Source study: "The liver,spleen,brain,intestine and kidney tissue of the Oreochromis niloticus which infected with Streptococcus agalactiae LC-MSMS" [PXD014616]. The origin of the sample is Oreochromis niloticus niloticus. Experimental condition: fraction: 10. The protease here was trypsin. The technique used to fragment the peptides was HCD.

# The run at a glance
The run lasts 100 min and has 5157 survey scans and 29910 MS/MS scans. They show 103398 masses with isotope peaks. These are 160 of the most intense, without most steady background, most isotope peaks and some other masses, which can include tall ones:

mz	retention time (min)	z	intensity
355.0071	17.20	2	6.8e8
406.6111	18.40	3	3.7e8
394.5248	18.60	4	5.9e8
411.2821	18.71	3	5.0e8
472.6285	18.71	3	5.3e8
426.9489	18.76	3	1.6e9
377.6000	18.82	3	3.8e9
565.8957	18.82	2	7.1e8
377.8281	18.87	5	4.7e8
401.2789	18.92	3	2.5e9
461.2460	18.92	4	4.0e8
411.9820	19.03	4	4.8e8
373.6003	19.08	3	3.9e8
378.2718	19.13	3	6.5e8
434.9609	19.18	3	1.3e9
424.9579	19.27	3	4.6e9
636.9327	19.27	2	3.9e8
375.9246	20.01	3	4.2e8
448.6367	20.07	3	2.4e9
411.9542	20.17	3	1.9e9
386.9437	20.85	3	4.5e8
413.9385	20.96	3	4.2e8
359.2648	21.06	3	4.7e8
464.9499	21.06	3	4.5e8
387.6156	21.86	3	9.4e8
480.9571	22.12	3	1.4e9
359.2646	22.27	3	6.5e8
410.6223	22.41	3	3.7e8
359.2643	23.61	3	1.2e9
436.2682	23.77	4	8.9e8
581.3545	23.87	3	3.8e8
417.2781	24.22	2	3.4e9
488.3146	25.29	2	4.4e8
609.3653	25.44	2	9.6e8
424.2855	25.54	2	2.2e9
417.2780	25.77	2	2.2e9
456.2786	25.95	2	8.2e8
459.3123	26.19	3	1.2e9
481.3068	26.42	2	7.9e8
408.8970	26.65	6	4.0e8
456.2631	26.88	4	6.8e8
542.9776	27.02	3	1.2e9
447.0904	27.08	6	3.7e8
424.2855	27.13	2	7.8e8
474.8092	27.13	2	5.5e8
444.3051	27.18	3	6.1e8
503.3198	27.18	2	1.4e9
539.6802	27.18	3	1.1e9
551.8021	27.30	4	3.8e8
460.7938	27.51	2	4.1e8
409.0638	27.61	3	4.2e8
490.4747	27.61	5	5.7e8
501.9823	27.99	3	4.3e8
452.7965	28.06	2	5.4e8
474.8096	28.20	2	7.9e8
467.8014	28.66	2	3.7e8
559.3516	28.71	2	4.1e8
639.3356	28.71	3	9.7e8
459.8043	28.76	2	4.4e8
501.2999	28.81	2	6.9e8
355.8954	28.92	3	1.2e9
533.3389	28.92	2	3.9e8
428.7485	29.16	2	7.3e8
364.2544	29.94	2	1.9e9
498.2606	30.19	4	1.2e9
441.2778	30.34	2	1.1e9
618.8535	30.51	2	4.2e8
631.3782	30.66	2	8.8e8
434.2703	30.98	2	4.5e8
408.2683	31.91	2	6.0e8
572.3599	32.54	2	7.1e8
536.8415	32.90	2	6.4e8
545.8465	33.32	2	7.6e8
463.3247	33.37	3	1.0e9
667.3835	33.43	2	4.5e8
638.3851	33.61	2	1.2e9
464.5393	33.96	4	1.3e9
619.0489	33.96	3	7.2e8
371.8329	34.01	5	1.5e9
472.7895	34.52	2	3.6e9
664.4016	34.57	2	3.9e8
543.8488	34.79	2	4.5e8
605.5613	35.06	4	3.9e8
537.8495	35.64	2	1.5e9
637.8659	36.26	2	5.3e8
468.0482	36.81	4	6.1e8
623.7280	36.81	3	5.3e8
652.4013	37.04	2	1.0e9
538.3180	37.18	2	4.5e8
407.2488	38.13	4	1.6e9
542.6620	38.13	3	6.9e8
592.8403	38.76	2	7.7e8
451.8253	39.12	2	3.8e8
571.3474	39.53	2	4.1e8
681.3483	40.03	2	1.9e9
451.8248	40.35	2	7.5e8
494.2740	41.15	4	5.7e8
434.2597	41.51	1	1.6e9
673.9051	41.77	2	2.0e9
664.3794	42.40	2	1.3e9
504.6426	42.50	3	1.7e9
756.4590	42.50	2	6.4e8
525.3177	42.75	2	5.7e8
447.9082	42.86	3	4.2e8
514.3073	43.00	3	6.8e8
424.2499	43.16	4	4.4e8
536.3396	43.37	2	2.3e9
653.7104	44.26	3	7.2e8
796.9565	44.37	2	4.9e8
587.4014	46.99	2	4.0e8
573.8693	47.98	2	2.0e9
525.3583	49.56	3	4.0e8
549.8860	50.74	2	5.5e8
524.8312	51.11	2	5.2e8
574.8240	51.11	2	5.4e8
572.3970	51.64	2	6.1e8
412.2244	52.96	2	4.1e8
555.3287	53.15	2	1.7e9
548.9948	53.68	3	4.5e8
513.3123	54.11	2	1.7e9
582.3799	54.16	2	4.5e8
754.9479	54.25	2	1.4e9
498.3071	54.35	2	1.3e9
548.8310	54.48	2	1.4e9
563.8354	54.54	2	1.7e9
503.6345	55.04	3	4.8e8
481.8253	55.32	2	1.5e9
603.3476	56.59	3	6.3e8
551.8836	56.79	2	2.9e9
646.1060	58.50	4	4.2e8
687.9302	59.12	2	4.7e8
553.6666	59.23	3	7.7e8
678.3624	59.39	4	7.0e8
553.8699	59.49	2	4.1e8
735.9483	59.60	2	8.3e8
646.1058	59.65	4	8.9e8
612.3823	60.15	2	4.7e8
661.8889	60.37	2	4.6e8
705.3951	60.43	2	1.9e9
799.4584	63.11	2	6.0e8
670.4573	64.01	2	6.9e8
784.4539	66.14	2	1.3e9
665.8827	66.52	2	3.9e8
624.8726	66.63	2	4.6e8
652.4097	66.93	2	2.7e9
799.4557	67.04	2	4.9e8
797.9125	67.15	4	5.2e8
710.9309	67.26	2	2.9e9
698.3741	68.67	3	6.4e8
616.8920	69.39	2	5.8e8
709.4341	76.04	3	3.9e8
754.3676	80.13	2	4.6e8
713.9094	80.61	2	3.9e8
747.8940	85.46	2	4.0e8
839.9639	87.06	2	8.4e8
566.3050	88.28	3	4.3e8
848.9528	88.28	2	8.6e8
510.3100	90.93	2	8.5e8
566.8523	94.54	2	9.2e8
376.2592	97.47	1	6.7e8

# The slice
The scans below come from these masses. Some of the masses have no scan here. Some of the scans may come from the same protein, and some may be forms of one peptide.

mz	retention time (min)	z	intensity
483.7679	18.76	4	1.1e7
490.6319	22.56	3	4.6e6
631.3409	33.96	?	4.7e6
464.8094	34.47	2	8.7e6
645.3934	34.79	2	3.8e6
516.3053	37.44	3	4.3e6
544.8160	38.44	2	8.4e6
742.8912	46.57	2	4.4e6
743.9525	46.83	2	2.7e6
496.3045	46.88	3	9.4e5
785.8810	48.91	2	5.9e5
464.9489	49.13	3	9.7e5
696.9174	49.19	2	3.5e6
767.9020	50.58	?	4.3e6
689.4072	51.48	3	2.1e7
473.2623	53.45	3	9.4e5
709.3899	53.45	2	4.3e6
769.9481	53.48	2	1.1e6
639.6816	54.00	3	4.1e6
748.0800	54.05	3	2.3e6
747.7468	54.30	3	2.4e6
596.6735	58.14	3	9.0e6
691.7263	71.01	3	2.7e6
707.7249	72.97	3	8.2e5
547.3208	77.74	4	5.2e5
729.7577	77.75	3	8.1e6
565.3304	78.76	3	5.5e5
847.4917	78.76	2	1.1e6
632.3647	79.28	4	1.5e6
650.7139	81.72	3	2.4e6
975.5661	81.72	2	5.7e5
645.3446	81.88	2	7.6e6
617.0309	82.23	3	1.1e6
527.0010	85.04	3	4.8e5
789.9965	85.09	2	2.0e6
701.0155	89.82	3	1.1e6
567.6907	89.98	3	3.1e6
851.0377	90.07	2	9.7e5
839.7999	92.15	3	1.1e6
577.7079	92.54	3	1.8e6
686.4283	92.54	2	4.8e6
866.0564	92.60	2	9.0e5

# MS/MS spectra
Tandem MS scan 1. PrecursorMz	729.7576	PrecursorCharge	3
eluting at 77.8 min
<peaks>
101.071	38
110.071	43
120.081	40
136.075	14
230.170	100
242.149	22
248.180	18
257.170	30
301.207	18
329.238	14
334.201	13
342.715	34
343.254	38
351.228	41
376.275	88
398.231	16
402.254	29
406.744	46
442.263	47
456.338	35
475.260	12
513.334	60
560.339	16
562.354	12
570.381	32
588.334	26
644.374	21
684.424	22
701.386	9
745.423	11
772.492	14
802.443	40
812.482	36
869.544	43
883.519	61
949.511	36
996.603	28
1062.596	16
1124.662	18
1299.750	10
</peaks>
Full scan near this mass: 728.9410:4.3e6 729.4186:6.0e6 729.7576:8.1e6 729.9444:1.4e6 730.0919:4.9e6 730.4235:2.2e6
Plausible peptides:
- (+229.16)-LINNQALQLFGTMHK(+229.16) as its M+1 isotope (confident)
Protein: Uncharacterized LOC100711401 (LOC100711401, A0A669BBZ5)
Ion assignments:
101.071	Imm-Q
110.071	Imm-H
120.081	Imm-F
230.170	tag ion
242.149	int(LQ)
257.170	y2²⁺
343.254	b1
376.275	y1
456.338	b2
475.260	y6²⁺
513.334	y2
570.381	b3
644.374	y3
684.424	b4
745.423	y4
802.443	y5
812.482	b5
883.519	b6
949.511	y6
996.603	b7
1062.596	y7
1124.662	b8

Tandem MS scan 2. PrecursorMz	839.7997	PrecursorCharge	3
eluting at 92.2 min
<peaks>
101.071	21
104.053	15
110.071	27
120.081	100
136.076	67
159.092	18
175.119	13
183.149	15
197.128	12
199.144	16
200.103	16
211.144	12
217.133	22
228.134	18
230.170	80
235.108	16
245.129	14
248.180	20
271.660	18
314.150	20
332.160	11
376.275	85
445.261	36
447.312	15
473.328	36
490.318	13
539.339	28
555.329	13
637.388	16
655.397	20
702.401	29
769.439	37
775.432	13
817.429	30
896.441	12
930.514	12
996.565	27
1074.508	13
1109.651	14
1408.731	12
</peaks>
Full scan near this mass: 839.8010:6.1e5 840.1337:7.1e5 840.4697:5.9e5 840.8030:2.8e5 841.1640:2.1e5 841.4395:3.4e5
Plausible peptides:
- (+229.16)-TNPLNINLPFSFIDYYK(+229.16) (confident)
Protein: Heat shock 70 kDa protein 12A (HSPA12A, A0A669BMA4)
Ion assignments:
120.081	Imm-F
136.076	Imm-Y
183.149	int(PL-CO)
211.144	int(PL)
217.133	int(PF-CO)
228.134	int(LN)
230.170	tag ion
235.108	int(FS)
245.129	int(PF)
314.150	int(PFS-H2O)
332.160	int(PFS)
376.275	y1
445.261	b2
539.339	y2
637.388	b4-H2O
655.397	b4
702.401	y3
769.439	b5
817.429	y4
930.514	y5
996.565	b7
1109.651	b8
1408.731	y9

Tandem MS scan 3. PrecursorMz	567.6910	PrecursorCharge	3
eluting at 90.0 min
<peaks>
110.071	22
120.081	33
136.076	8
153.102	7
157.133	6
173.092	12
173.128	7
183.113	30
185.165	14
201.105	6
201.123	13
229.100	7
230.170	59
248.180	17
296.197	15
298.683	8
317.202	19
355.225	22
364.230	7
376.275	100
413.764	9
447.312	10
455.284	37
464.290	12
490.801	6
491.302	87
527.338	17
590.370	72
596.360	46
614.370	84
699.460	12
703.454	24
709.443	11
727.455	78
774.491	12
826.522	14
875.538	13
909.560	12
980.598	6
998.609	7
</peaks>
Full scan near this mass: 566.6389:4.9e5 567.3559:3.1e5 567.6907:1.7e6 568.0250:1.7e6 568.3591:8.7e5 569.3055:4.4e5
Plausible peptides:
- (+229.16)-SPLSIVTALVDK(+229.16) (confident)
Protein: Acyl-CoA thioesterase 9, tandem duplicate 1 (ACOT9, A0A669B2K5)
Ion assignments:
173.092	int(TA)
173.128	int(LS-CO)
183.113	int(LS-H2O)
201.123	int(LS)
230.170	tag ion
317.202	b1
376.275	y1
491.302	y2
527.338	b3
590.370	y3
596.360	b4-H2O
614.370	b4
699.460	a5
703.454	y4
709.443	b5-H2O
727.455	b5
774.491	y5
826.522	b6
875.538	y6
909.560	b7-H2O
980.598	b8-H2O
998.609	b8

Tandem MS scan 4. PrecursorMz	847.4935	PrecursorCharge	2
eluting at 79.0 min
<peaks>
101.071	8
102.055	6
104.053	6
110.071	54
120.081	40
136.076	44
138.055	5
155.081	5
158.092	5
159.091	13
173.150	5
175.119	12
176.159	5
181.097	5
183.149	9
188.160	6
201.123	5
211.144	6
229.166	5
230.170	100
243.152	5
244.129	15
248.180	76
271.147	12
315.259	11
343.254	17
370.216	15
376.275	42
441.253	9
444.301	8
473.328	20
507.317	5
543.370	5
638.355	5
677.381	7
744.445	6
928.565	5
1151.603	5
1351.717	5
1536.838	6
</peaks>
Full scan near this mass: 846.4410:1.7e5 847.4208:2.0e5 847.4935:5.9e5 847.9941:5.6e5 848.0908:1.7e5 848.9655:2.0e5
Plausible peptides:
- (+229.16)-ITVSNLAQMMK(+229.16) (fairly confident)
Protein: Syntaxin binding protein 3 (STXBP3, I3JNS7)
Ion assignments:
101.071	Imm-Q
104.053	Imm-M
230.170	tag ion
315.259	a1
343.254	b1
376.275	y1
444.301	b2
507.317	y2
543.370	b3
638.355	y3
744.445	b5
928.565	b7
1151.603	y8
1351.717	y10

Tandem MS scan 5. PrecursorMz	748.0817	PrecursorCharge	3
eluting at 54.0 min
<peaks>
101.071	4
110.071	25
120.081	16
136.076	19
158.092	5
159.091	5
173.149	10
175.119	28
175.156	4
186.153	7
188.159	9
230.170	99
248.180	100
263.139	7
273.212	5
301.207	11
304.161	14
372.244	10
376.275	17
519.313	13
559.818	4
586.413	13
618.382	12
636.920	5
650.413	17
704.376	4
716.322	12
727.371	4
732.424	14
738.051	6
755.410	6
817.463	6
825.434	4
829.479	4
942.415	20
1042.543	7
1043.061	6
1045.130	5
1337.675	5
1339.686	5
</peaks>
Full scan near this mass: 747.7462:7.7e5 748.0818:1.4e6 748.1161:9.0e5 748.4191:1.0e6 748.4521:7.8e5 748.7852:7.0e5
Plausible peptides:
- (+229.16)-AAFVNPLK(+229.16)PEGPEEER as its M+1 isotope (confident)
Protein: Acyl-CoA thioesterase 9, tandem duplicate 1 (ACOT9, A0A669B2K5)
Ion assignments:
120.081	Imm-F
158.092	y1-NH3
175.119	y1
230.170	tag ion
273.212	a1
301.207	b1
304.161	y2
372.244	b2
519.313	b3
618.382	b4
650.413	b8²⁺
716.322	y6
732.424	b5
755.410	y11²⁺
829.479	b6
942.415	y8

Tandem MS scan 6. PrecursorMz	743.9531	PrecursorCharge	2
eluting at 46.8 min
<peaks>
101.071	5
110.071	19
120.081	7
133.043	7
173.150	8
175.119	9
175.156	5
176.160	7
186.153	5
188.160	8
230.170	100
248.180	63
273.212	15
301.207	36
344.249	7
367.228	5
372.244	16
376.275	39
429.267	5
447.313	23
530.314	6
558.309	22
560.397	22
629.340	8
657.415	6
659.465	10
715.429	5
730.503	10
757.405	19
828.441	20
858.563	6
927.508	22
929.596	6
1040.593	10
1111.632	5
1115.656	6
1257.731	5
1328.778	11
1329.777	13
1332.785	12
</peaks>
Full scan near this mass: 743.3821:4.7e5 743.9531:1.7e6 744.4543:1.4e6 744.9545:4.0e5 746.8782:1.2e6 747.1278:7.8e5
Plausible peptides:
- (+229.16)-AAGEAQAVLAK(+229.16) (confident)
Protein: Stomatin-like protein 2, mitochondrial (STOML2, I3K5R5)
Ion assignments:
101.071	Imm-Q
230.170	tag ion
273.212	a1
301.207	b1
344.249	a2
372.244	b2
376.275	y1
429.267	b3
447.313	y2
530.314	a4
558.309	b4
560.397	y3
629.340	b5
659.465	y4
730.503	y5
757.405	b6
828.441	b7
858.563	y6
927.508	b8
929.596	y7
1040.593	b9
1111.632	b10
1115.656	y9

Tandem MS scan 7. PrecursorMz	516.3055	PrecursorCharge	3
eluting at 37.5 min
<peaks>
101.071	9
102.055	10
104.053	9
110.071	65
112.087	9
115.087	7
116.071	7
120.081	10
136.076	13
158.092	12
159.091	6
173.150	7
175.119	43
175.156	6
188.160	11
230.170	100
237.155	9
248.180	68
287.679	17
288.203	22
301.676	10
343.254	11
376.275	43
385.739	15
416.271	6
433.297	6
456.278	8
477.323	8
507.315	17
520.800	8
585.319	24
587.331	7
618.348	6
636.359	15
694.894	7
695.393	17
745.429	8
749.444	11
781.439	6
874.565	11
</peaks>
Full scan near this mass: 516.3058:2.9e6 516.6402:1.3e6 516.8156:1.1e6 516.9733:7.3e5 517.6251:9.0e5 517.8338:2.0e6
Plausible peptides:
- (+229.16)-SREPVLEMK(+229.16) (confident)
Protein: Syntaxin binding protein 3 (STXBP3, I3JNS7)
Ion assignments:
102.055	Imm-E
104.053	Imm-M
112.087	Imm-R-NH3
230.170	tag ion
237.155	b2²⁺
301.676	b3²⁺
376.275	y1
456.278	b6²⁺
507.315	y2
520.800	b7²⁺
585.319	b3-NH3
618.348	y3-H2O
636.359	y3
749.444	y4
781.439	b5-NH3

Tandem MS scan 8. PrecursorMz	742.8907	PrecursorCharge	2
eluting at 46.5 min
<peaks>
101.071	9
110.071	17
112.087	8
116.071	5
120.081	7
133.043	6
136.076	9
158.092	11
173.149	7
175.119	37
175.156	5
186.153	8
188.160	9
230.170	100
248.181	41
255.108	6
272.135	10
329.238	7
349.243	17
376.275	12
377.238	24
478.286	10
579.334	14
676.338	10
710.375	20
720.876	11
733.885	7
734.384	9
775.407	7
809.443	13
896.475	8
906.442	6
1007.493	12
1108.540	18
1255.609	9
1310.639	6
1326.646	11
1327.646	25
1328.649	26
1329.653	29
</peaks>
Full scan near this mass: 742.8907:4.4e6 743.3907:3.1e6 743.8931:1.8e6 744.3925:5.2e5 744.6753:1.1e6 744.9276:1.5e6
Plausible peptides:
- (+229.16)-FTTMVSTQANR (confident)
Protein: Acidic mammalian chitinase (LOC106097698, A0A669B4D2)
Ion assignments:
101.071	Imm-Q
112.087	Imm-R-NH3
120.081	Imm-F
158.092	y1-NH3
175.119	y1
230.170	tag ion
272.135	y2-NH3
349.243	a1
377.238	b1
478.286	b2
579.334	b3
676.338	y6
710.375	b4
733.885	p-H2O²⁺
734.384	p-H2O²⁺ 13C
775.407	y7
809.443	b5
896.475	b6
906.442	y8
1007.493	y9
1108.540	y10

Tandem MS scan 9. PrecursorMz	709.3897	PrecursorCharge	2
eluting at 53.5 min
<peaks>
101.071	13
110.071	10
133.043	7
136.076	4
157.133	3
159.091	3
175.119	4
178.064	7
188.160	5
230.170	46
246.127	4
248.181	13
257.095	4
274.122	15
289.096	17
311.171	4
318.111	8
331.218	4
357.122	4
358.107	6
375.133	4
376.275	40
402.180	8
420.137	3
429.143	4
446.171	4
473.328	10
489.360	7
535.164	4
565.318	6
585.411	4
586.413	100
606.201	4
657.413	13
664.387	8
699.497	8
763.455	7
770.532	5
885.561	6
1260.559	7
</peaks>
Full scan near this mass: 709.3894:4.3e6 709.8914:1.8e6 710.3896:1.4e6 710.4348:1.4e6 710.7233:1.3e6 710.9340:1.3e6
Plausible peptides:
- IC(+57.02)QMDAIPLK(+229.16) (confident)
Protein: C-type lectin domain containing 1 (LOC100691737, A0A669D468)
Ion assignments:
101.071	Imm-Q
133.043	Imm-C(cam)
230.170	tag ion
246.127	a2
274.122	b2
289.096	int(C(+57.02)Q)
318.111	int(MDA)
375.133	int(QMD)
376.275	y1
402.180	b3
420.137	int(C(+57.02)QM)
446.171	int(QMDA)
489.360	y2
535.164	int(C(+57.02)QMD)
586.413	y3
699.497	y4
770.532	y5
885.561	y6

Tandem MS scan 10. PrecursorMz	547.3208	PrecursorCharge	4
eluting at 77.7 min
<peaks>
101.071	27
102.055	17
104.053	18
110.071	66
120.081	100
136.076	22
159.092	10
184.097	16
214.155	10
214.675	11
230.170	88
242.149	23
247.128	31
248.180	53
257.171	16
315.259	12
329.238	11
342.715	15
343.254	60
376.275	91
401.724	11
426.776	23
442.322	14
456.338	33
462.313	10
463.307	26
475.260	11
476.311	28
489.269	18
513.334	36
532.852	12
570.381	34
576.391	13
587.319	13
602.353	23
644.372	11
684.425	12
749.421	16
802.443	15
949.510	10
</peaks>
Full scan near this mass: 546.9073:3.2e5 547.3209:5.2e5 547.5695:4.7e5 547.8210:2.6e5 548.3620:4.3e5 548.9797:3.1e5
Plausible peptides:
- (+229.16)-LINNQALQLFGTMHK(+229.16) (confident)
Protein: Uncharacterized LOC100711401 (LOC100711401, A0A669BBZ5)
Ion assignments:
101.071	Imm-Q
104.053	Imm-M
110.071	Imm-H
120.081	Imm-F
214.155	int(LQ-CO)
230.170	tag ion
242.149	int(LQ)
257.171	y2²⁺
315.259	a1
343.254	b1
376.275	y1
401.724	y5²⁺
456.338	b2
475.260	y6²⁺
513.334	y2
570.381	b3
587.319	y8-NH3²⁺
644.372	y3
684.425	b4
802.443	y5
949.510	y6

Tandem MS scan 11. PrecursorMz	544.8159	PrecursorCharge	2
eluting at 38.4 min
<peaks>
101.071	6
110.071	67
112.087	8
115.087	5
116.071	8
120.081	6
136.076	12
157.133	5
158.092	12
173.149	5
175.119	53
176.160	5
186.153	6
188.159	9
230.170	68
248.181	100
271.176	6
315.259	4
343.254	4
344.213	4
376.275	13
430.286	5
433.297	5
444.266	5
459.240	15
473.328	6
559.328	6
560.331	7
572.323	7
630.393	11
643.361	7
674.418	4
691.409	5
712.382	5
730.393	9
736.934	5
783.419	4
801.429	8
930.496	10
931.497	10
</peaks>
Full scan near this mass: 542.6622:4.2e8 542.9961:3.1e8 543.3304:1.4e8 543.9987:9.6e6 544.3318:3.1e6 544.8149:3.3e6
Plausible peptides:
- (+229.16)-NDLASAIR (confident)
Protein: Cytochrome c oxidase subunit 5A, mitochondrial (COX5A, A0A669CMG0)
Ion assignments:
112.087	Imm-R-NH3
158.092	y1-NH3
175.119	y1
230.170	tag ion
271.176	y2-NH3
344.213	b1
459.240	b2
572.323	b3
630.393	y6
643.361	b4
712.382	b5-H2O
730.393	b5
783.419	b6-H2O
801.429	b6

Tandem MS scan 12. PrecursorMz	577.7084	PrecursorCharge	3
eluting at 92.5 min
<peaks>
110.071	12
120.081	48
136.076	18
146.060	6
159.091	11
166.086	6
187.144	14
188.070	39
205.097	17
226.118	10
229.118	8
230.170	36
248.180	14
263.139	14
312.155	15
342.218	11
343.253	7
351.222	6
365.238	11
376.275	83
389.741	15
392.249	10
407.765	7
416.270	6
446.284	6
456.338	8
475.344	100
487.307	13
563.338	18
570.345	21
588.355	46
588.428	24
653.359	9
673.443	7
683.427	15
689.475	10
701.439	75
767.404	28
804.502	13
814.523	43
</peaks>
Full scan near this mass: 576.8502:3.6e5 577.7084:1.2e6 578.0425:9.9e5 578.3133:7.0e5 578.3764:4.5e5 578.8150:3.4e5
Plausible peptides:
- (+229.16)-SVATLILDTLVK(+229.16) (confident)
Protein: Actin-related protein 10 (ACTR10, I3IWW2)
Ion assignments:
229.118	int(LD)
230.170	tag ion
376.275	y1
416.270	b2
475.344	y2
487.307	b3
570.345	b4-H2O
588.355	b4
588.428	y3
673.443	a5
683.427	b5-H2O
689.475	y4
701.439	b5
804.502	y5
814.523	b6

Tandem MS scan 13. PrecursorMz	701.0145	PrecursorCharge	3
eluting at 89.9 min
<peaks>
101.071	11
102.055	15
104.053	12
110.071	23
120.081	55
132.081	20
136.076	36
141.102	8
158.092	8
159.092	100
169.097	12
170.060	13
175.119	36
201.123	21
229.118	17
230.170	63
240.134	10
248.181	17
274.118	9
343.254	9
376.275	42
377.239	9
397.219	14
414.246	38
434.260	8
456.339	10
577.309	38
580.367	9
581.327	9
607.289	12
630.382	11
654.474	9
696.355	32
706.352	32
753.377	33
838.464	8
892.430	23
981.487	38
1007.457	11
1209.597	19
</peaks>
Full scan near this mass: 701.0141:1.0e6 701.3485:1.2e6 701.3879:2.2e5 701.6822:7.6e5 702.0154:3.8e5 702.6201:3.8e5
Plausible peptides:
- (+229.16)-FGFDGLDLDWEYPAAR (confident)
Protein: Acidic mammalian chitinase (LOC106097698, A0A669B4D2)
Ion assignments:
102.055	Imm-E
120.081	Imm-F
136.076	Imm-Y
141.102	int(PA-CO)
158.092	y1-NH3
159.092	Imm-W
169.097	int(PA)
175.119	y1
201.123	int(LD-CO)
229.118	int(LD)
230.170	tag ion
240.134	int(PAA)
377.239	b1
397.219	y4-NH3
414.246	y4
434.260	b2
577.309	y5
581.327	b3
696.355	b4
706.352	y6
753.377	b5
892.430	y7
981.487	b7
1007.457	y8
1209.597	b9

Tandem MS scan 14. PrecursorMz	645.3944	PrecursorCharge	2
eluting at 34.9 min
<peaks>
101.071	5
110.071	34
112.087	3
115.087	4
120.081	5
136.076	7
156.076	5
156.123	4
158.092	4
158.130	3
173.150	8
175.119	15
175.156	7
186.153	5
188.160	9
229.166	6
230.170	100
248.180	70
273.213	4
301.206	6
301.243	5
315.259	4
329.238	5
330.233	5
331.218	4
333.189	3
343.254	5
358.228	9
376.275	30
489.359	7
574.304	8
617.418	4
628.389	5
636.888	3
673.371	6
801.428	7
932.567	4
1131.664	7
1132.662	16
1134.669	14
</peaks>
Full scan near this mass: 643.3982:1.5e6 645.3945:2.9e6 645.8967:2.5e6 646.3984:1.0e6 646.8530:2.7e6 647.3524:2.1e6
Plausible peptides:
- (+229.16)-TASPSQLK(+229.16) (tentative)
Protein: Actin-related protein 2/3 complex subunit (ARPC1A, A0A669C5T8), if the peptide is right
Ion assignments:
101.071	Imm-Q
230.170	tag ion
331.218	b1
376.275	y1
489.359	y2
617.418	y3
673.371	b5
801.428	b6

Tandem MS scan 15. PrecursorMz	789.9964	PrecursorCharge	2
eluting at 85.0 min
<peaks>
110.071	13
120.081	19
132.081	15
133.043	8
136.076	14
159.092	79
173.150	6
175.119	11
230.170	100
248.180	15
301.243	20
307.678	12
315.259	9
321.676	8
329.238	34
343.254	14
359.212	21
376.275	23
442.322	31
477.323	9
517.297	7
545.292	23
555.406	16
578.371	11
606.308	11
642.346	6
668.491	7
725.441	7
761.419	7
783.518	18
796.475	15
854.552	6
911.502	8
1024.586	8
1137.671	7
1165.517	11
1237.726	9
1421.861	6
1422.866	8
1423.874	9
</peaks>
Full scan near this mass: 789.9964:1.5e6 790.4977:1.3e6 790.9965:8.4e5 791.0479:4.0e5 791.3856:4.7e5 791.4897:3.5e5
Plausible peptides:
- (+229.16)-VLILDAFTTK(+229.16) (confident)
Protein: Syntaxin binding protein 3 (STXBP3, I3JNS7)
Ion assignments:
120.081	Imm-F
230.170	tag ion
301.243	a1
329.238	b1
376.275	y1
442.322	b2
477.323	y2
555.406	b3
578.371	y3
668.491	b4
725.441	y4
783.518	b5
796.475	y5
854.552	b6
911.502	y6
1024.586	y7
1137.671	y8

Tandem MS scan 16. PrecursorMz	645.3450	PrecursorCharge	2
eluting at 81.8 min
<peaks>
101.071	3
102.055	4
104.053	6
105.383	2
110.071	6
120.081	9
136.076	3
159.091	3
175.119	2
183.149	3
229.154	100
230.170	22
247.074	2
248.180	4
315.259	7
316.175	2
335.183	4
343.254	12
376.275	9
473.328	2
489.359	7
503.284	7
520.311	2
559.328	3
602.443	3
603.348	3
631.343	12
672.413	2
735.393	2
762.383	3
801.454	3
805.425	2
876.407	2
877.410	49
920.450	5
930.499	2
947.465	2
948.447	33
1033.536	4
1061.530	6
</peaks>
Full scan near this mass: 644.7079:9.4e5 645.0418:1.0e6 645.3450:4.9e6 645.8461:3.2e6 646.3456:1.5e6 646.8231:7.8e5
Plausible peptides:
- (+229.16)-IC(+57.02)QMDAIPL (confident)
Protein: C-type lectin domain containing 1 (LOC100691737, A0A669D468)
Ion assignments:
101.071	Imm-Q
104.053	Imm-M
229.154	y2
230.170	tag ion
247.074	int(MD)
315.259	a1
343.254	b1
503.284	b2
603.348	a3
631.343	b3
762.383	b4
877.410	b5
920.450	a6
948.447	b6
1033.536	a7
1061.530	b7

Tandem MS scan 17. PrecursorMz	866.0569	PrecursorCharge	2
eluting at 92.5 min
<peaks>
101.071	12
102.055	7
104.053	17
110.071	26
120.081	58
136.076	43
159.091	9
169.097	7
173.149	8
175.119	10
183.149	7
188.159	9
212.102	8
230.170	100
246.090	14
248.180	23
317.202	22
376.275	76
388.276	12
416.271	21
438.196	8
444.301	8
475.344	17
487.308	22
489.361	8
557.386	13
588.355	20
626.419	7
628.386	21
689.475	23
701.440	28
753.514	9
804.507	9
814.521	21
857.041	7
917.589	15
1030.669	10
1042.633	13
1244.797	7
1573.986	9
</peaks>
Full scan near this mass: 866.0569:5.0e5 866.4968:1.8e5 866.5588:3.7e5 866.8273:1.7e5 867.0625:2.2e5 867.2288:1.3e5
The same neutral mass as scan 12, at another charge and at about the same time. The peaks in common include scan 12's b3, b4, b5, b6, y1, y2, y4 and y5.
Plausible peptides:
- (+229.16)-SVATLILDTLVK(+229.16) (confident)
Protein: Actin-related protein 10 (ACTR10, I3IWW2)
Ion assignments:
230.170	tag ion
317.202	b1
376.275	y1
388.276	a2
416.271	b2
475.344	y2
487.308	b3
588.355	b4
689.475	y4
701.440	b5
804.507	y5
814.521	b6
917.589	y6
1030.669	y7
1042.633	b8
1244.797	y9

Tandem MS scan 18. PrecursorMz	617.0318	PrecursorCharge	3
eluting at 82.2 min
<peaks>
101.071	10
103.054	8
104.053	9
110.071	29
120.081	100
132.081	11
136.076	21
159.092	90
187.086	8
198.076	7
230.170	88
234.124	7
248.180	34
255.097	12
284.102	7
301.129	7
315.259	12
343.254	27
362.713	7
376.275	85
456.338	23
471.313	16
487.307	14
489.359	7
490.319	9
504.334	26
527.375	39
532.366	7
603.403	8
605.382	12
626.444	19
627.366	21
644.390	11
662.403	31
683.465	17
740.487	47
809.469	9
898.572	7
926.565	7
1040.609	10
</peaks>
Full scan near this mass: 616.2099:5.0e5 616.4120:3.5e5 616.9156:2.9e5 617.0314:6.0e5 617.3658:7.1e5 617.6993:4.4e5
Plausible peptides:
- (+229.16)-LLAVGGWNFGTQK(+229.16) (confident)
Protein: Acidic mammalian chitinase (LOC106097698, A0A669B4D2)
Ion assignments:
101.071	Imm-Q
120.081	Imm-F
159.092	Imm-W
230.170	tag ion
301.129	int(WN)
315.259	a1
343.254	b1
376.275	y1
456.338	b2
487.307	y2-NH3
504.334	y2
527.375	b3
605.382	y3
626.444	b4
644.390	y4-H2O
662.403	y4
683.465	b5
740.487	b6
809.469	y5
898.572	a7
926.565	b7
1040.609	b8

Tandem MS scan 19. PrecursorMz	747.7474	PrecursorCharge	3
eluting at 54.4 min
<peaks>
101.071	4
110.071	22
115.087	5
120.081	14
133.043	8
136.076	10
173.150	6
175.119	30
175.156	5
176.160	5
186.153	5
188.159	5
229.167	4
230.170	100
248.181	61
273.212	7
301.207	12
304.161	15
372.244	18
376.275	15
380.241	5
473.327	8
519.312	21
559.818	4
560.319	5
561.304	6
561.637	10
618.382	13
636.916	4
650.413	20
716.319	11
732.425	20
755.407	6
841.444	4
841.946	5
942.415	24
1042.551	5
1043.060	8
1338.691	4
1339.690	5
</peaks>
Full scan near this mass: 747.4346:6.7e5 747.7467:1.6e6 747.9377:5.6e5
Plausible peptides:
- (+229.16)-AAFVNPLK(+229.16)PEGPEEER (confident)
Protein: Acyl-CoA thioesterase 9, tandem duplicate 1 (ACOT9, A0A669B2K5)
Ion assignments:
120.081	Imm-F
175.119	y1
230.170	tag ion
273.212	a1
301.207	b1
304.161	y2
372.244	b2
519.312	b3
618.382	b4
650.413	b8²⁺
716.319	y6
732.425	b5
755.407	y11²⁺
942.415	y8

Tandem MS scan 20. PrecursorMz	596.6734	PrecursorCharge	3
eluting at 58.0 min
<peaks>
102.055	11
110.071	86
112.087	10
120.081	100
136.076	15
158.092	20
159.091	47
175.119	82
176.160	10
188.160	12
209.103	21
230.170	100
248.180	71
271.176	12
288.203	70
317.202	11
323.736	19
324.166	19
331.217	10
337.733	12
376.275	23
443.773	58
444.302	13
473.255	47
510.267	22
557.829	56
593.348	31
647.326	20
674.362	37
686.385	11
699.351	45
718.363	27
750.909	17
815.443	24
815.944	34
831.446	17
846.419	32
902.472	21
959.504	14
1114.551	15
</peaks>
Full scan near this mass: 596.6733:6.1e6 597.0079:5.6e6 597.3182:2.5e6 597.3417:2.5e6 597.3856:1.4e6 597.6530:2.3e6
Plausible peptides:
- (+229.16)-SK(+229.16)PDLDAWELR (confident)
Protein: Cytochrome c oxidase subunit 5A, mitochondrial (COX5A, A0A669CMG0)
Ion assignments:
102.055	Imm-E
112.087	Imm-R-NH3
158.092	y1-NH3
159.091	Imm-W
175.119	y1
230.170	tag ion
271.176	y2-NH3
288.203	y2
317.202	b1
337.733	b2²⁺
443.773	b4²⁺
557.829	b6²⁺
593.348	b7²⁺
674.362	y5
686.385	b8²⁺
750.909	b9²⁺
902.472	y7
1114.551	y9

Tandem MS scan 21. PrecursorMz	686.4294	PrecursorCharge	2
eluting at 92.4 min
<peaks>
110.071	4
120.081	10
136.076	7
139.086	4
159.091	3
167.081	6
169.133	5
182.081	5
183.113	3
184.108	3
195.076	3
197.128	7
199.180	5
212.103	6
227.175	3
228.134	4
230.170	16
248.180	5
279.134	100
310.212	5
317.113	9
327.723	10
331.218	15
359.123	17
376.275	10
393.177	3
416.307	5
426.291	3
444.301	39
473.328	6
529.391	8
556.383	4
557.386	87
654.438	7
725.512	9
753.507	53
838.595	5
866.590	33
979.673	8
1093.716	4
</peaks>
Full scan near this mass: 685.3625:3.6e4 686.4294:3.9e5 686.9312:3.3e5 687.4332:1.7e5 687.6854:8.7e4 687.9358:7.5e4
Plausible peptides:
- (+229.16)-TLLPVLLNPY (confident)
Protein: Syntaxin binding protein 3 (STXBP3, I3JNS7)
Ion assignments:
136.076	Imm-Y
169.133	int(PV-CO)
182.081	y1
184.108	int(NP-CO)
197.128	int(PV)
199.180	int(LL-CO)
212.103	int(NP)
227.175	int(LL)
228.134	int(LN)
230.170	tag ion
279.134	y2
310.212	int(LPV)
331.218	b1
393.177	y3
416.307	a2
426.291	b2-H2O
444.301	b2
529.391	a3
557.386	b3
654.438	b4
725.512	a5
753.507	b5
838.595	a6
866.590	b6
979.673	b7
1093.716	b8

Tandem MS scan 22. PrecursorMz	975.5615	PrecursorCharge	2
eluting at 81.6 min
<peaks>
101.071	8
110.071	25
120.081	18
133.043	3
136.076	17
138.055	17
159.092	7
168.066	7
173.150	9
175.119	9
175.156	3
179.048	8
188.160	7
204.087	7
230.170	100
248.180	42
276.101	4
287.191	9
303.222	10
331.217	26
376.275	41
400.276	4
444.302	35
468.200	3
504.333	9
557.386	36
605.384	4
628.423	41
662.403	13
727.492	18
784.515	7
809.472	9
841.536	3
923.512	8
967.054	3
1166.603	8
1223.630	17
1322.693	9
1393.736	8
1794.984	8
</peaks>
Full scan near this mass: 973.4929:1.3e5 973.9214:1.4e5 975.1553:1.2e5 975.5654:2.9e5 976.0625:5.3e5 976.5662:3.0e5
Compared with scan 18, the neutral mass is about 101.03 Da heavier. Recurring here: that scan's y1, y2, y3, y4 and y5. Shifted by that mass: that scan's b2 to 557.386 (b3 here), b3 to 628.423 (b4 here), b4 to 727.492 (b5 here), b5 to 784.515 (b6 here), b6 to 841.536 (b7 here).
Plausible peptides:
- (+229.16)-TLLAVGGWNFGTQK(+229.16) (confident)
Protein: Acidic mammalian chitinase (LOC106097698, A0A669B4D2)
Ion assignments:
101.071	Imm-Q
120.081	Imm-F
159.092	Imm-W
230.170	tag ion
303.222	a1
331.217	b1
376.275	y1
444.302	b2
504.333	y2
557.386	b3
605.384	y3
628.423	b4
662.403	y4
727.492	b5
784.515	b6
809.472	y5
841.536	b7
923.512	y6
967.054	p-NH3²⁺
1166.603	y8
1223.630	y9
1322.693	y10
1393.736	y11

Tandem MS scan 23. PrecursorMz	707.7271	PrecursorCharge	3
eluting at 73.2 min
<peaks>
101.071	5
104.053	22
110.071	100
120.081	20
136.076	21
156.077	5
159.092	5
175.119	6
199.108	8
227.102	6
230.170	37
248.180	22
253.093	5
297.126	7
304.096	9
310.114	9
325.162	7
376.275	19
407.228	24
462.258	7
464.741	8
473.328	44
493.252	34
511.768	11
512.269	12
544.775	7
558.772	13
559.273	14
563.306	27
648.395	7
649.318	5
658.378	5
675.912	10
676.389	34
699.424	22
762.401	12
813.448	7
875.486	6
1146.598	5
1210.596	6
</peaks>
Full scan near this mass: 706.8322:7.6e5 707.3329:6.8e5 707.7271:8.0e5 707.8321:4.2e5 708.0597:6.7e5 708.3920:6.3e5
Plausible peptides:
- (+229.16)-GM(+15.99)NTLIGYDLVPEPK(+229.16) (confident)
Protein: Cytochrome c oxidase subunit 5A, mitochondrial (COX5A, A0A669CMG0)
Ion assignments:
104.053	Imm-M
136.076	Imm-Y
230.170	tag ion
376.275	y1
473.328	y2
649.318	b4
699.424	y4
762.401	b5
875.486	b6
1146.598	b9-CH4SO
1210.596	b9

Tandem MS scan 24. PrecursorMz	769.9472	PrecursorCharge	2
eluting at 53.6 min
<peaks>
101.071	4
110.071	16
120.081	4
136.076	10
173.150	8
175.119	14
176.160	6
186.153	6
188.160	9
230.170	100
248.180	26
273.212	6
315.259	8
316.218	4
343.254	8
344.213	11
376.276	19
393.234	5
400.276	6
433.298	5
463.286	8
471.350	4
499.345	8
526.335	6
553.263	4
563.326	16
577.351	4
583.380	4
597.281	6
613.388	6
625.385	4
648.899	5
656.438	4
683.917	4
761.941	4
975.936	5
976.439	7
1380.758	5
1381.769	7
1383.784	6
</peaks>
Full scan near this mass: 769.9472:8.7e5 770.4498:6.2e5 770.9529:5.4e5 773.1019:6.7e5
Plausible peptides:
- (+229.16)-LGVNFTTSNK(+229.16) (confident)
Protein: Pyrroline-5-carboxylate reductase (pycr1a, I3JCS0)
Ion assignments:
120.081	Imm-F
230.170	tag ion
315.259	a1
343.254	b1
376.276	y1
400.276	b2
471.350	a3
499.345	b3
577.351	y3
613.388	b4

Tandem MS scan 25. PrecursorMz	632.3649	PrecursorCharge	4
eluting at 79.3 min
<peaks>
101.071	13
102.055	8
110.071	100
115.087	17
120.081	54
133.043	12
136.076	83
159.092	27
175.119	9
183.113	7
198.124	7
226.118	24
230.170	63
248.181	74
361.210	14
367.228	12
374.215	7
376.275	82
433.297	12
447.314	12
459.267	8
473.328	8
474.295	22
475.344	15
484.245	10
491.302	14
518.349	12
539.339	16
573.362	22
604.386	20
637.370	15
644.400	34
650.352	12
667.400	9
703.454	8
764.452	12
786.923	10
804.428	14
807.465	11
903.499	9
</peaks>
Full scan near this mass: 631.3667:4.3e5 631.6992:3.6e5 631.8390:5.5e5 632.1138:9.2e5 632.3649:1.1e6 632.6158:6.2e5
Plausible peptides:
- (+229.16)-HWIEGDLLHLEIHVLDK(+229.16) as its M+1 isotope (fairly confident)
Protein: Cellular retinoic acid-binding protein 1 (RBP2, I3KB88)
Ion assignments:
102.055	Imm-E
110.071	Imm-H
159.092	Imm-W
230.170	tag ion
367.228	b1
376.275	y1
484.245	b6²⁺
491.302	y2
604.386	y3
703.454	y4
786.923	b11²⁺

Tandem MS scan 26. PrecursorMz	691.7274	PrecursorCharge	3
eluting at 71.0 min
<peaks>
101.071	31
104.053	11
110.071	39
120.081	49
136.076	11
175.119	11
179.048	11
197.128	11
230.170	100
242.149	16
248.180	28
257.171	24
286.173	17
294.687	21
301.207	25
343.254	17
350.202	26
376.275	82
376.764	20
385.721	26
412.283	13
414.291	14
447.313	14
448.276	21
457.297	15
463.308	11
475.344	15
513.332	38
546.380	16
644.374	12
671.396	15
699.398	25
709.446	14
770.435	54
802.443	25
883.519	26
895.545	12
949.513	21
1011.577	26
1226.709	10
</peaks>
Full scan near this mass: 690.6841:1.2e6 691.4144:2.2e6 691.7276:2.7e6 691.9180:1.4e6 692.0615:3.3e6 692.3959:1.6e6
Relative to scan 10, the neutral mass is about 113.09 Da lighter. The peaks in common include scan 10's b1, y1, y2, y2²⁺, y3, y5 and y6. Shifted by that mass: scan 10's b3 to 457.297 (b2 here).
Plausible peptides:
- (+229.16)-INNQALQLFGTMHK(+229.16) (confident)
Protein: Uncharacterized LOC100711401 (LOC100711401, A0A669BBZ5)
Ion assignments:
101.071	Imm-Q
104.053	Imm-M
110.071	Imm-H
120.081	Imm-F
230.170	tag ion
242.149	int(LQ)
257.171	y2²⁺
343.254	b1
376.275	y1
457.297	b2
513.332	y2
644.374	y3
699.398	b4
770.435	b5
802.443	y5
883.519	b6
949.513	y6
1011.577	b7

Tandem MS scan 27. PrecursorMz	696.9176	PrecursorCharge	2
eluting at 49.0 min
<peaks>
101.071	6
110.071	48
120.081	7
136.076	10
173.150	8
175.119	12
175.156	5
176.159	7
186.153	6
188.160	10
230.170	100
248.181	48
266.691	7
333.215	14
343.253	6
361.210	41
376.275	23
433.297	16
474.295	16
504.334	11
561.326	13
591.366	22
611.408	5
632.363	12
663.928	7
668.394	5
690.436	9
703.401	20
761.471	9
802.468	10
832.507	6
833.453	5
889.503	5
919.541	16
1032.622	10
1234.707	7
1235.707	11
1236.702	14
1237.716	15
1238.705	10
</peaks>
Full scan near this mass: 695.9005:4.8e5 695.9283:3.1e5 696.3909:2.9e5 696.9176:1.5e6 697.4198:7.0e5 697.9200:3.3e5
Plausible peptides:
- (+229.16)-MISAAVSAGK(+229.16) (confident)
Protein: Acidic mammalian chitinase (LOC106097698, A0A669B4D2)
Ion assignments:
230.170	tag ion
333.215	a1
361.210	b1
376.275	y1
433.297	y2
474.295	b2
504.334	y3
561.326	b3
591.366	y4
632.363	b4
690.436	y5
703.401	b5
761.471	y6
802.468	b6
832.507	y7
889.503	b7
919.541	y8
1032.622	y9

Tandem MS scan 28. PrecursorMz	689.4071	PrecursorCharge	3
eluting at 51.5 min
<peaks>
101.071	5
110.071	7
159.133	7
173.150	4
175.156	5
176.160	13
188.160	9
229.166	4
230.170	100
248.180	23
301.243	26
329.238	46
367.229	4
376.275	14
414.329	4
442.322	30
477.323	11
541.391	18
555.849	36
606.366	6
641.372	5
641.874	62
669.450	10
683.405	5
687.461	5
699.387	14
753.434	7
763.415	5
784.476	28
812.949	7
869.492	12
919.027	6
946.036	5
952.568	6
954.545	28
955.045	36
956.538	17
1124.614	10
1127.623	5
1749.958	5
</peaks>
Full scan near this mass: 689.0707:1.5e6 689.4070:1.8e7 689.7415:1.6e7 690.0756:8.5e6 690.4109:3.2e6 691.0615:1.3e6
Plausible peptides:
- (+229.16)-VIVQN(+0.98)GDK(+229.16)FETK(+229.16) (confident)
Protein: Cellular retinoic acid-binding protein 1 (RBP2, I3KB88)
Ion assignments:
101.071	Imm-Q
230.170	tag ion
301.243	a1
329.238	b1
376.275	y1
414.329	a2
442.322	b2
477.323	y2
541.391	b3
555.849	y5²⁺
606.366	y3
641.874	y7²⁺
669.450	b4
683.405	p-H2O³⁺
699.387	y8²⁺
753.434	y4
763.415	y9²⁺
784.476	b5
812.949	y10²⁺
869.492	y11²⁺

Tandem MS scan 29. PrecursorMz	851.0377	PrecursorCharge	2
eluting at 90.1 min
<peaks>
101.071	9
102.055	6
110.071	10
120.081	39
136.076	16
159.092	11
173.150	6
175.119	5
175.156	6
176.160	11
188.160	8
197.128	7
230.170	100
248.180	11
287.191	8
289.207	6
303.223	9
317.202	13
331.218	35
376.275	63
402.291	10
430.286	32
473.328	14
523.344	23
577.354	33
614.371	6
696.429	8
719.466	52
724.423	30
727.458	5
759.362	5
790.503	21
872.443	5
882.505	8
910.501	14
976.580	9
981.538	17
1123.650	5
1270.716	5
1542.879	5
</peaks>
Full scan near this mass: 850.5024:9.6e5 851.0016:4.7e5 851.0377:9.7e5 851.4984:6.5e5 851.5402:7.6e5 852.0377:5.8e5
Same neutral mass as scan 3, at another charge and at about the same time. Shared peaks include scan 3's b1, b4, b5 and y1.
Plausible peptides:
- (+229.16)-SPLSIVTALVDK(+229.16) (fairly confident)
Protein: Acyl-CoA thioesterase 9, tandem duplicate 1 (ACOT9, A0A669B2K5)
Ion assignments:
230.170	tag ion
289.207	a1
317.202	b1
376.275	y1
614.371	b4
727.458	b5
Looks chimeric with: (+229.16)-TVFFWAPVFK(+229.16) (2+), giving b2 430.286, y2 523.344, b3 577.354, y4 719.466, b4 724.423, y5 790.503, b5 910.501, y6 976.580, b6 981.538, y7 1123.650, y8 1270.716

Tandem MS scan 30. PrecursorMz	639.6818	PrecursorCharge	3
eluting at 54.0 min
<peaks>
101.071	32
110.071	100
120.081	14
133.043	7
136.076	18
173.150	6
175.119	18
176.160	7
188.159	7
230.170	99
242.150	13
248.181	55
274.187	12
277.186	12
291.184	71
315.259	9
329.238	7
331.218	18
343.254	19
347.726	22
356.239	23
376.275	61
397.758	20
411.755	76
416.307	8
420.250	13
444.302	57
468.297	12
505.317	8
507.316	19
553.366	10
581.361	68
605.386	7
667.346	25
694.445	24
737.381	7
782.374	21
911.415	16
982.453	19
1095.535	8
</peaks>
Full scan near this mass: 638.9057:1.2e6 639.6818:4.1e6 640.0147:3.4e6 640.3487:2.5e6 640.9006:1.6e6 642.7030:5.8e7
Plausible peptides:
- (+229.16)-TIHLQLAEDC(+57.02)MK(+229.16) (confident)
Protein: Syntaxin binding protein 3 (STXBP3, I3JNS7)
Ion assignments:
101.071	Imm-Q
110.071	Imm-H
133.043	Imm-C(cam)
230.170	tag ion
242.150	int(LQ)
291.184	b3²⁺
331.218	b1
347.726	b4²⁺
376.275	y1
411.755	b5²⁺
416.307	a2
444.302	b2
468.297	b6²⁺
507.316	y2
553.366	a3
581.361	b3
667.346	y3
694.445	b4
782.374	y4
911.415	y5
982.453	y6
1095.535	y7

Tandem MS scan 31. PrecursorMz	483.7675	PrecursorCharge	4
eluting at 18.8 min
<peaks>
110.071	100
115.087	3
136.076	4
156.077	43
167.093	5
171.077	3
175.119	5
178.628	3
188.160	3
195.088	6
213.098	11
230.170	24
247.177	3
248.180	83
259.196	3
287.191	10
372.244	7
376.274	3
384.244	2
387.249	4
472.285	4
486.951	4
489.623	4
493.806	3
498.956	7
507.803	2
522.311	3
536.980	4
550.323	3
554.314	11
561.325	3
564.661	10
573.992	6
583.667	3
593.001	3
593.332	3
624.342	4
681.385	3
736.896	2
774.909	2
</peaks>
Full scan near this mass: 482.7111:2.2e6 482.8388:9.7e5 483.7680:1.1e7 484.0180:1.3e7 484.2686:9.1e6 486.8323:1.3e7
Plausible peptides: no confident match

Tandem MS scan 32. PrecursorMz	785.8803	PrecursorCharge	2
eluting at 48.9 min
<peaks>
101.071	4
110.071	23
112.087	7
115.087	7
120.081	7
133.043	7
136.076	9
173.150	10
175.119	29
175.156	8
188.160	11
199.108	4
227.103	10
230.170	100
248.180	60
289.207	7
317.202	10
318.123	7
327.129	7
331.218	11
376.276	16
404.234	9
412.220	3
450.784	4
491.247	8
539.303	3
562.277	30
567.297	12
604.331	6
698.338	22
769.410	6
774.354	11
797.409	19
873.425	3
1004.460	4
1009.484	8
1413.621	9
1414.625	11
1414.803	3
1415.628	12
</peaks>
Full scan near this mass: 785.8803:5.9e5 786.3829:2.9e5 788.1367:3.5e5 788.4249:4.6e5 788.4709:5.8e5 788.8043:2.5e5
Plausible peptides:
- (+229.16)-SSYMVPDNIC(+57.02)R (confident)
Protein: Neprilysin (MME, A0A669CDK1)
Ion assignments:
112.087	Imm-R-NH3
133.043	Imm-C(cam)
136.076	Imm-Y
175.119	y1
230.170	tag ion
289.207	a1
317.202	b1
318.123	y2-NH3
327.129	int(PDN)
404.234	b2
539.303	a3
562.277	y4
567.297	b3
698.338	b4
769.410	a5
774.354	y6
797.409	b5
873.425	y7
1004.460	y8
1009.484	b7

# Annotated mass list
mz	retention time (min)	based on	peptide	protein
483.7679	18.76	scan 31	unassigned	-
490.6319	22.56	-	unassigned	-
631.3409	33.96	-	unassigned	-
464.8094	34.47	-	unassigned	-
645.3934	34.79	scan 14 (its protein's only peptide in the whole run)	(+229.16)-TASPSQLK(+229.16) (uncertain)	ARPC1A, if the peptide is right (rests on one peptide)
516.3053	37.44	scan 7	(+229.16)-SREPVLEMK(+229.16)	STXBP3
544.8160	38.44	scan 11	(+229.16)-NDLASAIR	COX5A
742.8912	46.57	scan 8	(+229.16)-FTTMVSTQANR	Acidic mammalian chitinase (A0A669B4D2)
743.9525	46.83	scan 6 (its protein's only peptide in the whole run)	(+229.16)-AAGEAQAVLAK(+229.16)	STOML2 (rests on one peptide)
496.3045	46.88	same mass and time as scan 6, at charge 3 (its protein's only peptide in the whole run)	(+229.16)-AAGEAQAVLAK(+229.16)	STOML2 (rests on one peptide)
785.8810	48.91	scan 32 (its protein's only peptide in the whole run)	(+229.16)-SSYMVPDNIC(+57.02)R	MME (rests on one peptide)
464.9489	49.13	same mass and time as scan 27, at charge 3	(+229.16)-MISAAVSAGK(+229.16)	Acidic mammalian chitinase (A0A669B4D2)
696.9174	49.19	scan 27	(+229.16)-MISAAVSAGK(+229.16)	Acidic mammalian chitinase (A0A669B4D2)
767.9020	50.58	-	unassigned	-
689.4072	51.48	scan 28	(+229.16)-VIVQN(+0.98)GDK(+229.16)FETK(+229.16)	RBP2
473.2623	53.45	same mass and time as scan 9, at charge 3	IC(+57.02)QMDAIPLK(+229.16)	C-type lectin domain containing 1 (A0A669D468)
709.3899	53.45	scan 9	IC(+57.02)QMDAIPLK(+229.16)	C-type lectin domain containing 1 (A0A669D468)
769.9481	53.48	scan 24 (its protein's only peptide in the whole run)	(+229.16)-LGVNFTTSNK(+229.16)	pycr1a (rests on one peptide)
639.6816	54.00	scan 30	(+229.16)-TIHLQLAEDC(+57.02)MK(+229.16)	STXBP3
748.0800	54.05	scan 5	(+229.16)-AAFVNPLK(+229.16)PEGPEEER as its M+1 isotope	ACOT9
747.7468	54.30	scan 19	(+229.16)-AAFVNPLK(+229.16)PEGPEEER	ACOT9
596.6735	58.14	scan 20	(+229.16)-SK(+229.16)PDLDAWELR	COX5A
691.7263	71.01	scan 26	(+229.16)-INNQALQLFGTMHK(+229.16)	Uncharacterized LOC100711401 (A0A669BBZ5)
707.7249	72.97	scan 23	(+229.16)-GM(+15.99)NTLIGYDLVPEPK(+229.16)	COX5A
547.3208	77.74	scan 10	(+229.16)-LINNQALQLFGTMHK(+229.16)	Uncharacterized LOC100711401 (A0A669BBZ5)
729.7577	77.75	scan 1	(+229.16)-LINNQALQLFGTMHK(+229.16) as its M+1 isotope	Uncharacterized LOC100711401 (A0A669BBZ5)
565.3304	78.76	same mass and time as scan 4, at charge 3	(+229.16)-ITVSNLAQMMK(+229.16)	STXBP3
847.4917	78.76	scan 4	(+229.16)-ITVSNLAQMMK(+229.16)	STXBP3
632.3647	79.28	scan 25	(+229.16)-HWIEGDLLHLEIHVLDK(+229.16) as its M+1 isotope	RBP2
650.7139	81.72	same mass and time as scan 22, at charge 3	(+229.16)-TLLAVGGWNFGTQK(+229.16)	Acidic mammalian chitinase (A0A669B4D2)
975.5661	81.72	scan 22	(+229.16)-TLLAVGGWNFGTQK(+229.16)	Acidic mammalian chitinase (A0A669B4D2)
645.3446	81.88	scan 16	(+229.16)-IC(+57.02)QMDAIPL	C-type lectin domain containing 1 (A0A669D468)
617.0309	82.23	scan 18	(+229.16)-LLAVGGWNFGTQK(+229.16)	Acidic mammalian chitinase (A0A669B4D2)
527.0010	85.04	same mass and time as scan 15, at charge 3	(+229.16)-VLILDAFTTK(+229.16)	STXBP3
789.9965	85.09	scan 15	(+229.16)-VLILDAFTTK(+229.16)	STXBP3
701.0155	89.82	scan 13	(+229.16)-FGFDGLDLDWEYPAAR	Acidic mammalian chitinase (A0A669B4D2)
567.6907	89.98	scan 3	(+229.16)-SPLSIVTALVDK(+229.16)	ACOT9
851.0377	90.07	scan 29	(+229.16)-SPLSIVTALVDK(+229.16)	ACOT9
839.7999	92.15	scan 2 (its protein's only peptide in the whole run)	(+229.16)-TNPLNINLPFSFIDYYK(+229.16)	HSPA12A (rests on one peptide)
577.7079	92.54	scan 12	(+229.16)-SVATLILDTLVK(+229.16)	ACTR10
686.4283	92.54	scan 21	(+229.16)-TLLPVLLNPY	STXBP3
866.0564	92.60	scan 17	(+229.16)-SVATLILDTLVK(+229.16)	ACTR10

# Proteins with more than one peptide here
- Scans 1, 10 and 26: 2 peptides of Uncharacterized LOC100711401 (LOC100711401, A0A669BBZ5). These scans cover residues 83-97 of its 108 residues.
- Scans 3, 5, 19 and 29: 2 peptides of Acyl-CoA thioesterase 9, tandem duplicate 1 (ACOT9, A0A669B2K5). These scans cover residues 153-164 and 226-241 of its 441 residues.
- Scans 4, 7, 15, 21 and 30: 5 peptides of Syntaxin binding protein 3 (STXBP3, I3JNS7). These scans cover residues 33-42, 67-75, 318-328, 341-352 and 385-394 of its 592 residues.
- Scans 8, 13, 18, 22 and 27: 5 peptides of Acidic mammalian chitinase (LOC106097698, A0A669B4D2). These scans cover residues 92-116, 130-145 and 179-188 of its 843 residues.
- Scans 9 and 16: 2 peptides of C-type lectin domain containing 1 (LOC100691737, A0A669D468). These scans cover residues 205-214 of its 214 residues.
- Scans 11, 20 and 23: 3 peptides of Cytochrome c oxidase subunit 5A, mitochondrial (COX5A, A0A669CMG0). These scans cover residues 59-69, 71-85 and 98-105 of its 148 residues.
- Scans 25 and 28: 2 peptides of Cellular retinoic acid-binding protein 1 (RBP2, I3KB88). These scans cover residues 42-53 and 109-125 of its 135 residues.